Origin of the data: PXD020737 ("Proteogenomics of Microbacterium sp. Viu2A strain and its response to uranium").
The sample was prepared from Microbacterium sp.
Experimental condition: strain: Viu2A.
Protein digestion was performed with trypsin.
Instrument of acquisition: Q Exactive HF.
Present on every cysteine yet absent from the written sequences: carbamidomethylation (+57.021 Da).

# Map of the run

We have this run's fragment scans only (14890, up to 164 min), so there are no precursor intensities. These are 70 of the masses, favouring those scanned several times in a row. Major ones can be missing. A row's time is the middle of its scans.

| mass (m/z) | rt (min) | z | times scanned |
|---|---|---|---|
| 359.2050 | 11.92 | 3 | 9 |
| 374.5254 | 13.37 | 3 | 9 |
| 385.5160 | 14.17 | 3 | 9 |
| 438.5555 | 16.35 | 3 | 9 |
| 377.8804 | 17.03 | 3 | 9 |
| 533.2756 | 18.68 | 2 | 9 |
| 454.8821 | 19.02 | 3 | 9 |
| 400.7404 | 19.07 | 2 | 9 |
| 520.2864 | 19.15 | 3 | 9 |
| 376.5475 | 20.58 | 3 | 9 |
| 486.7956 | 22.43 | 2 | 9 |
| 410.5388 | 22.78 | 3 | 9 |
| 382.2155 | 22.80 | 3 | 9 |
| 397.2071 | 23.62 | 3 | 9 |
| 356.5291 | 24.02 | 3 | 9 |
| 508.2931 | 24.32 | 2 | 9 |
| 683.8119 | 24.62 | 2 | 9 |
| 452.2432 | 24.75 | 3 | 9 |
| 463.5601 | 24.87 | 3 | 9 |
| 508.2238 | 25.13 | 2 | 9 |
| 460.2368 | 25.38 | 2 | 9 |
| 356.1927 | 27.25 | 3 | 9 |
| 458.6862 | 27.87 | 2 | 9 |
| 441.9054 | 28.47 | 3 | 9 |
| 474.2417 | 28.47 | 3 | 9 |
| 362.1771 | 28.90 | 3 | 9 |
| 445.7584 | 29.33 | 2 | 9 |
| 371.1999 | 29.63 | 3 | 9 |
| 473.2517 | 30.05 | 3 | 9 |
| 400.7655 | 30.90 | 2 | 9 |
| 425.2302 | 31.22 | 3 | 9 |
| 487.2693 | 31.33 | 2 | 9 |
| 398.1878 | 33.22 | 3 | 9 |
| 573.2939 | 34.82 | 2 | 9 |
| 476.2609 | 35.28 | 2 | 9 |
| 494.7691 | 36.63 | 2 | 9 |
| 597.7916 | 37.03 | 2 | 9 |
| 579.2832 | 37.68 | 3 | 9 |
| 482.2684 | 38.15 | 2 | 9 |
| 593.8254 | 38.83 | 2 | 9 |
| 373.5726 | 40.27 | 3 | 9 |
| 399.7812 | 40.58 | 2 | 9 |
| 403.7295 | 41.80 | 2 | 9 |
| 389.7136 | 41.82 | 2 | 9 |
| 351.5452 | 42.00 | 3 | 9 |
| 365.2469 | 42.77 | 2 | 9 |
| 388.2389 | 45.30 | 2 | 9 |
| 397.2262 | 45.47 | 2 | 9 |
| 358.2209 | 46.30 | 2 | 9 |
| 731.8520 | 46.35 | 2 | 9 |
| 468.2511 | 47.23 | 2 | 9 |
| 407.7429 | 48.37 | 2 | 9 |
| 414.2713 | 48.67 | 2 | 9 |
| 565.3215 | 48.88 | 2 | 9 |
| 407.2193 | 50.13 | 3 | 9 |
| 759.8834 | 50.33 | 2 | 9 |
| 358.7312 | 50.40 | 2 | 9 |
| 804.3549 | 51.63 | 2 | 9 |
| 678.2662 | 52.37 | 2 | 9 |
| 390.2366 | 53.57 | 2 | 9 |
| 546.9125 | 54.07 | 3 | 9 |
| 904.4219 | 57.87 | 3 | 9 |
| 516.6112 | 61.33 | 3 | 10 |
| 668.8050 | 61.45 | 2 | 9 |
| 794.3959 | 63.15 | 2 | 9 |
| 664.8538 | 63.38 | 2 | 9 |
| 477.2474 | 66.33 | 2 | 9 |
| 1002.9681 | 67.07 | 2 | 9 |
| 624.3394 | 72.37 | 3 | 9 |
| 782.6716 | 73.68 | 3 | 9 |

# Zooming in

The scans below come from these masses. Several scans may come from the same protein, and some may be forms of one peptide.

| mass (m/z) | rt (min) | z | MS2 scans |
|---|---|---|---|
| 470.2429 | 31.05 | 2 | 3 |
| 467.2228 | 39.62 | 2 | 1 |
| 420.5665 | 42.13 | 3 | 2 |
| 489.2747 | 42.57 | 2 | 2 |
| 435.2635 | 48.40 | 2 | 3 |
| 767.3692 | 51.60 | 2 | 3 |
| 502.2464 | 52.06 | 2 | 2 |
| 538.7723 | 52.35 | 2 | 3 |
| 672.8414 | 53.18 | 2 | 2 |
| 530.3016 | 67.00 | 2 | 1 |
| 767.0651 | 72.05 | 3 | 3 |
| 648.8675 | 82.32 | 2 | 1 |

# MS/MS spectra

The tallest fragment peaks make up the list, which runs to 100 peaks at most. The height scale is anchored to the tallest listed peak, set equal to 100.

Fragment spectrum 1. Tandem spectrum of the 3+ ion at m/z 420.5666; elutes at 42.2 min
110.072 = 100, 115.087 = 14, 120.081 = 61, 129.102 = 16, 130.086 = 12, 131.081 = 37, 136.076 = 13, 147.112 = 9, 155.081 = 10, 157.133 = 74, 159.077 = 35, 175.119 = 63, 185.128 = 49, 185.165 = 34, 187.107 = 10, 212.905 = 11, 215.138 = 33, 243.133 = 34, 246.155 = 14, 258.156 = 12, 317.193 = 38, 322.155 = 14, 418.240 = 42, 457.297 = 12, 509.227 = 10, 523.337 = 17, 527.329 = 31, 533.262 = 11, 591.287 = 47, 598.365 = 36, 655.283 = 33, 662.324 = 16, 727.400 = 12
Marked peaks:
120.081,Imm-F
175.119,y1
185.165,a2
246.155,y2
317.193,y3
418.240,y4
523.337,b5
533.262,y5
Proposed sequence: LVRPGFGDTAAR
Estimated probability: 99%
Protein: tRNA (guanine-N(7)-)-methyltransferase (trmB, A0AAD3X485, Microbacterium maritypicum)

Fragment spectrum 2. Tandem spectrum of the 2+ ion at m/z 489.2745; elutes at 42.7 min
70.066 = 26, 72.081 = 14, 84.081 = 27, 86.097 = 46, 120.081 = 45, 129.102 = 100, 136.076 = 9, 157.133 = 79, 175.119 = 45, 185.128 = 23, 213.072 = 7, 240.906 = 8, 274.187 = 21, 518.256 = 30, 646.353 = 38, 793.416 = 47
Marked peaks:
72.081,Imm-V
84.081,Imm-K-NH3
86.097,Imm-L/I
120.081,Imm-F
157.133,a2
175.119,y1
185.128,b2
274.187,y2
518.256,y4
646.353,y5
793.416,y6
Proposed sequence: ALFKDEVR
Estimated probability: 99%
Protein: GMP synthase [glutamine-hydrolyzing] (guaA, A0AAD3ZXZ8, Microbacterium maritypicum)

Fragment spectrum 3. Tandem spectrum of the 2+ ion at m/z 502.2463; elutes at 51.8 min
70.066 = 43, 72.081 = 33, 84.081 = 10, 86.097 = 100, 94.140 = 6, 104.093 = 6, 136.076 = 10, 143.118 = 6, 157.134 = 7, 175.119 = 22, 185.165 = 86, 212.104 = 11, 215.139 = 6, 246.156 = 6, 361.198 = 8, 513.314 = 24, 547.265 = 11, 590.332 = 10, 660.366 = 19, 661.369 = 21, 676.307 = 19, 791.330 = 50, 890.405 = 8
Marked peaks:
72.081,Imm-V
86.097,Imm-L/I
175.119,y1
185.165,a2
361.198,y2
547.265,y4
676.307,y5
791.330,y6
890.405,y7
Proposed sequence: LVDEGEWR
Estimated probability: 99%
Protein: Dihydrofolate reductase (F6W70_06995, A0AAD3X4K2, Microbacterium maritypicum)

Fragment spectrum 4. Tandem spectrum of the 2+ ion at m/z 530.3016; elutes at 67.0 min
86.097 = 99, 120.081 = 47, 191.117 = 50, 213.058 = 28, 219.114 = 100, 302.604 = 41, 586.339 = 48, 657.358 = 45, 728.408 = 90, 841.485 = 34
Marked peaks:
86.097,Imm-L/I
120.081,Imm-F
191.117,a2
219.114,b2
586.339,y6
657.358,y7
728.408,y8
841.485,y9
Proposed sequence: AFLAAGVPGTR
Estimated probability: 90%
Protein: Glycosyltransferase (NMQ05_05360, A0ACD4B8X8, Microbacterium maritypicum)

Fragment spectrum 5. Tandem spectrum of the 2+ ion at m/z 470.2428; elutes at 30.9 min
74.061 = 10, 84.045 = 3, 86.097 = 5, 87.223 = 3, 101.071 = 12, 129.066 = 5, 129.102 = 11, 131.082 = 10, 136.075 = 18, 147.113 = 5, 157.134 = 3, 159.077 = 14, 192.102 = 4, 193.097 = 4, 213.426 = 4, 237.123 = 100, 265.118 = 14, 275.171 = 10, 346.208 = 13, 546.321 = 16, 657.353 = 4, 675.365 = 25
Marked peaks:
74.061,a1
84.045,Imm-E-H2O
86.097,Imm-L/I
101.071,internal AG-CO
129.066,internal AG
129.102,y1-H2O
136.075,Imm-Y
147.113,y1
237.123,a2
265.118,b2
275.171,y3
346.208,y4
546.321,y6
657.353,y7-H2O
675.365,y7
Proposed sequence: TYESIAGAK
Estimated probability: 99%
Protein: 2-isopropylmalate synthase (leuA, A0AAJ5VDW3, Microbacterium maritypicum)

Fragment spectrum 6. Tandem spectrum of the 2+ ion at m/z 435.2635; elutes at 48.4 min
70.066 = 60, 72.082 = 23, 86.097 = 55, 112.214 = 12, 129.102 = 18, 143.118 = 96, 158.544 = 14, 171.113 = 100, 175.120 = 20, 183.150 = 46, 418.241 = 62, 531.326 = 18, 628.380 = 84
Marked peaks:
70.066,Imm-P
86.097,Imm-L/I
143.118,a2
171.113,b2
175.120,y1
418.241,y4
531.326,y5
628.380,y6
Proposed sequence: GLAPLAATR
Estimated probability: 99%
Protein: Amino acid permease (NMQ05_12725, A0ACD4B2X9, Microbacterium maritypicum)

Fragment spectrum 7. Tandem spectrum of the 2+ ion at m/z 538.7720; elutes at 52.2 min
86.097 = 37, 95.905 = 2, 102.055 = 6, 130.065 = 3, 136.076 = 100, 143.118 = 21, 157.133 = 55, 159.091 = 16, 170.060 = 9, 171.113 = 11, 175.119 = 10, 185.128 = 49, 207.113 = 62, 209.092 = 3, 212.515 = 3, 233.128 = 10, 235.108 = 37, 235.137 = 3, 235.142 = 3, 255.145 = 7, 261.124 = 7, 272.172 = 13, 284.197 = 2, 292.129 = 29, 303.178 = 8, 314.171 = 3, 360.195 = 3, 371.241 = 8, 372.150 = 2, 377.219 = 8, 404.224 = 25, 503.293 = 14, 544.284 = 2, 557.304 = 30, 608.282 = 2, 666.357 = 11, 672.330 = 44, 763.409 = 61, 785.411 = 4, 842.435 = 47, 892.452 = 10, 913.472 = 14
Marked peaks:
86.097,Imm-L/I
102.055,Imm-E
136.076,Imm-Y
143.118,internal GI-CO
171.113,internal GI
175.119,y1
207.113,a2
235.108,b2
255.145,y2-NH3
272.172,y2
292.129,b3
371.241,y3
557.304,y5
672.330,y6
785.411,y7
842.435,y8
913.472,y9
Proposed sequence: YAGIDGEVPR
Estimated probability: 99%
Protein: 2,3-bisphosphoglycerate-dependent phosphoglycerate mutase (gpm, A0A4Y4B4A3, Microbacterium maritypicum)
Likely interfering peptide: ALEPYVTAGR (2+, m/z 538.79): b2 185.128, y3 303.178, b3 314.171, y4 404.224, y5 503.293, y6 666.357, y7 763.409, y8 892.452

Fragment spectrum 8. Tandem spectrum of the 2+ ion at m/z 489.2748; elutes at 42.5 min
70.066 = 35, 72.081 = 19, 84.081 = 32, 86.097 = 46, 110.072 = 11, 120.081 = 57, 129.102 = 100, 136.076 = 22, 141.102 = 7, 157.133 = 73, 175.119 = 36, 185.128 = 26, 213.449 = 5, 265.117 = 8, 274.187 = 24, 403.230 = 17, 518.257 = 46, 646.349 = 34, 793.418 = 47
Same precursor as scan 2 and at about the same time. Recurring here: scan 2's b2, y1, y2, y4, y5 and y6.
Marked peaks:
72.081,Imm-V
84.081,Imm-K-NH3
86.097,Imm-L/I
120.081,Imm-F
157.133,a2
175.119,y1
185.128,b2
274.187,y2
403.230,y3
518.257,y4
646.349,y5
793.418,y6
Proposed sequence: ALFKDEVR
Estimated probability: 99%
Protein: GMP synthase [glutamine-hydrolyzing] (guaA, A0AAD3ZXZ8, Microbacterium maritypicum)

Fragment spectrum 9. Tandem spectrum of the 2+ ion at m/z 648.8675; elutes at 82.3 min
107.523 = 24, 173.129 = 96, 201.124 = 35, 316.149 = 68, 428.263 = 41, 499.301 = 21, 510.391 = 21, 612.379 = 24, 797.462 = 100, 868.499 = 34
Marked peaks:
173.129,a2
201.124,b2
316.149,b3
428.263,y4
499.301,y5
612.379,y6
797.462,y8
868.499,y9
Proposed sequence: SLDLAGQLAPGVR
Estimated probability: 99%
Protein: 5-oxoprolinase/urea amidolyase family protein (F6W70_11615, A0AAD3ZY50, Microbacterium maritypicum)

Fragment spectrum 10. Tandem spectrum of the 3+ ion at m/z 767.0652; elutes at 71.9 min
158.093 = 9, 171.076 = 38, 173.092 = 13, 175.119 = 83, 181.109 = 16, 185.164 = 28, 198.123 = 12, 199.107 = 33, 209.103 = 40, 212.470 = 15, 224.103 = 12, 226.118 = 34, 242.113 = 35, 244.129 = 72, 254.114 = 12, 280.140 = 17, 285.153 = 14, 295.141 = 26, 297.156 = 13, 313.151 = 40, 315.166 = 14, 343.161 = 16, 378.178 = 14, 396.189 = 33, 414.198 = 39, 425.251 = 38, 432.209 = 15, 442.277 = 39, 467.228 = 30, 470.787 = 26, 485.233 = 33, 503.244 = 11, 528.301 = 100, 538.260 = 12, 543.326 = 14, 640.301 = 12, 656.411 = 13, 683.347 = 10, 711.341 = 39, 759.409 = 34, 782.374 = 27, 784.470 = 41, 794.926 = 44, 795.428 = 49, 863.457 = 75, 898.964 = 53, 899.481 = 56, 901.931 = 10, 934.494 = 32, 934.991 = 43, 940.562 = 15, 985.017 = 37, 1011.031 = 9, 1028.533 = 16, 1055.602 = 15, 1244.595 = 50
Marked peaks:
158.093,y1-NH3
173.092,internal AT
175.119,y1
181.109,internal AH-CO
199.107,internal TP
209.103,internal AH
226.118,b3-H2O
244.129,b3
280.140,internal AAH
313.151,b4-H2O
414.198,b5-H2O
425.251,y4-NH3
432.209,b5
442.277,y4
470.787,y9^2
485.233,b6-H2O
503.244,b6
528.301,y10^2
543.326,y5
656.411,y6
683.347,a8
711.341,b8
759.409,y14^2
782.374,b9
784.470,y8
794.926,y15^2
795.428,y15^2+i
863.457,y16^2
898.964,y17^2
934.494,y18^2
934.991,y18^2+i
940.562,y9
985.017,y19^2
1028.533,y20^2
1055.602,y10
1244.595,b13
Proposed sequence: AATSTAAHAFSLDDRGAITPGLR
Estimated probability: 99%
Protein: Amidohydrolase (DC432_14890, A0A2T7VZK8, Microbacterium testaceum)

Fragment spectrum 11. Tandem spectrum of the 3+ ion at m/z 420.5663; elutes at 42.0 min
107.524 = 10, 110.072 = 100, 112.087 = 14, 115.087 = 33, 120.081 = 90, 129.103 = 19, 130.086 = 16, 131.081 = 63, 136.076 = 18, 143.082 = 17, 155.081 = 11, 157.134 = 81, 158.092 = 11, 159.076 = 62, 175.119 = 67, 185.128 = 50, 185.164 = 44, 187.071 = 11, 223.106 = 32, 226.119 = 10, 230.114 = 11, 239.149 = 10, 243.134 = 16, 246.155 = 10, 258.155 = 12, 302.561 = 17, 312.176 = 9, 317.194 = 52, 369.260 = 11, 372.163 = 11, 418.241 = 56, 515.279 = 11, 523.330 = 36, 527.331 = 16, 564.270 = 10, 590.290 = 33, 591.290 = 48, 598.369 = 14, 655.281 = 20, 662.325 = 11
The same precursor as scan 1 and at about the same time. Shared peaks include scan 1's b5, y1, y2, y3 and y4.
Marked peaks:
112.087,Imm-R-NH3
120.081,Imm-F
158.092,y1-NH3
175.119,y1
185.164,a2
246.155,y2
317.194,y3
369.260,b3
418.241,y4
523.330,b5
590.290,y6
Proposed sequence: LVRPGFGDTAAR
Estimated probability: 99%
Protein: tRNA (guanine-N(7)-)-methyltransferase (trmB, A0AAD3X485, Microbacterium maritypicum)

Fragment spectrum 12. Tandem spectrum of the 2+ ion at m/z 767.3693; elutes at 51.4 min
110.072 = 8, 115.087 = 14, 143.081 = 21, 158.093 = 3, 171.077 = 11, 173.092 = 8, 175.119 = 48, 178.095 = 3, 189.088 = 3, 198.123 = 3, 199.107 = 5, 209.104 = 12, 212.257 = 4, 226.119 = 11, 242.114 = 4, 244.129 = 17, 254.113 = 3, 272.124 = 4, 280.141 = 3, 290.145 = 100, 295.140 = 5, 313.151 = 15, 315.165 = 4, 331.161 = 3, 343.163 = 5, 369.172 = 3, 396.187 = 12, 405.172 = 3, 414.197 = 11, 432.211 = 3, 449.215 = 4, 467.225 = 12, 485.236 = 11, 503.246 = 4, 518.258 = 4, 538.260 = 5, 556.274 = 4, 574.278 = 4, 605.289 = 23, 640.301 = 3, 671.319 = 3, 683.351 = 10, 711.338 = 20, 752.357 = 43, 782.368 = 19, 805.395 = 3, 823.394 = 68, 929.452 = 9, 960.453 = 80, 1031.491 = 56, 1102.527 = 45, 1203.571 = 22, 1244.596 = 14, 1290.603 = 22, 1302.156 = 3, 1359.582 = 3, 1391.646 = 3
Relative to scan 10, this peptide measures about 765.45 Da lighter. Shared peaks include scan 10's b3, b5, b6, b8, b13 and y1. Shifted by that mass: that scan's y10 to 290.145 (y2 here).
Marked peaks:
110.072,Imm-H
115.087,a2
143.081,b2
158.093,y1-NH3
171.077,internal TS-H2O
173.092,internal AT
175.119,y1
189.088,internal TS
209.104,internal AH
226.119,b3-H2O
244.129,b3
280.141,internal AAH
290.145,y2
313.151,b4-H2O
331.161,b4
405.172,y3
414.197,b5-H2O
432.211,b5
485.236,b6-H2O
503.246,b6
518.258,y4
556.274,b7-H2O
574.278,b7
605.289,y5
683.351,a8
711.338,b8
752.357,y6
823.394,y7
929.452,b10
960.453,y8
1031.491,y9
1102.527,y10
1203.571,y11
1244.596,b13
1290.603,y12
1391.646,y13
Proposed sequence: AATSTAAHAFSLDDR
Estimated probability: 99%
Protein: Amidohydrolase (DC432_14890, A0A2T7VZK8, Microbacterium testaceum)

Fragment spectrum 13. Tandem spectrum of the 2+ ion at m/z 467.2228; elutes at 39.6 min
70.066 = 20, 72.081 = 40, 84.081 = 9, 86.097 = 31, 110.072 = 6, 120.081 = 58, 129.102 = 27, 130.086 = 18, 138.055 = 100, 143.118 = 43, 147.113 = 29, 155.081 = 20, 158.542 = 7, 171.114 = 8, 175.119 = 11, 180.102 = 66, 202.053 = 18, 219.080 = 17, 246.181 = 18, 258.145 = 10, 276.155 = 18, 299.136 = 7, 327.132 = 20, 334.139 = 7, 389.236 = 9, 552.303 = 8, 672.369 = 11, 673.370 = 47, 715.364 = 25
Marked peaks:
84.081,Imm-K-NH3
86.097,Imm-L/I
129.102,y1-H2O
130.086,y1-NH3
147.113,y1
155.081,b2-CH4SO
219.080,b2
258.145,y2-H2O
276.155,y2
389.236,y3
552.303,y4
715.364,y5
Proposed sequence: AM[Oxidation]YYIEK
Estimated probability: 99%
Protein: Iron-sulfur cluster-binding protein, RIESKE family (F6W70_08500, A0A4Y4B5T9, Microbacterium maritypicum)

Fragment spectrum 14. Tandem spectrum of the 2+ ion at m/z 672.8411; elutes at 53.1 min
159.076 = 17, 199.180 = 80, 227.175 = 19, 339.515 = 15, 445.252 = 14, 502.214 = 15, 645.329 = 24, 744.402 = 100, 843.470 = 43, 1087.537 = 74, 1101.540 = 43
Marked peaks:
159.076,b2
445.252,y4
502.214,b5
645.329,y6
744.402,y7
843.470,y8
1087.537,y10
Proposed sequence: TGVDEVVAEQAAR
Estimated probability: 99%
Protein: DNA polymerase III subunit delta (NMQ05_13855, A0ACD4B3F4, Microbacterium maritypicum)

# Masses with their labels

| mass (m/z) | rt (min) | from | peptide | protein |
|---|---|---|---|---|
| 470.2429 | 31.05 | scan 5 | TYESIAGAK | leuA |
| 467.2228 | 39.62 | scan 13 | AM[Oxidation]YYIEK | Iron-sulfur cluster-binding protein, RIESKE family (A0A4Y4B5T9) |
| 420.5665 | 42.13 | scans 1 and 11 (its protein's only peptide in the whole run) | LVRPGFGDTAAR | trmB (rests on one peptide) |
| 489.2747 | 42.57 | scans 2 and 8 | ALFKDEVR | guaA |
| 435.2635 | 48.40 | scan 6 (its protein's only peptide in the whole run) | GLAPLAATR | Amino acid permease (A0ACD4B2X9) (rests on one peptide) |
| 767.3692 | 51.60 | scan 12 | AATSTAAHAFSLDDR | Amidohydrolase (A0A2T7VZK8) |
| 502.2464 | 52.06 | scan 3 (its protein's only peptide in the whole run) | LVDEGEWR | Dihydrofolate reductase (A0AAD3X4K2) (rests on one peptide) |
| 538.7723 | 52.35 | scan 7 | YAGIDGEVPR | gpm |
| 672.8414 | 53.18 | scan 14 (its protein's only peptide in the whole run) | TGVDEVVAEQAAR | DNA polymerase III subunit delta (A0ACD4B3F4) (rests on one peptide) |
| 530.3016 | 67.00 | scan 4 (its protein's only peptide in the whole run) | AFLAAGVPGTR | Glycosyltransferase (A0ACD4B8X8) (rests on one peptide) |
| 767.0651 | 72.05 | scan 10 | AATSTAAHAFSLDDRGAITPGLR | Amidohydrolase (A0A2T7VZK8) |
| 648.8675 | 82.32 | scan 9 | SLDLAGQLAPGVR | 5-oxoprolinase/urea amidolyase family protein (A0AAD3ZY50) |

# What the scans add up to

- Scans 10 and 12: 2 peptides of Amidohydrolase (DC432_14890, A0A2T7VZK8, Microbacterium testaceum). These scans cover residues 336-358 of its 388 residues.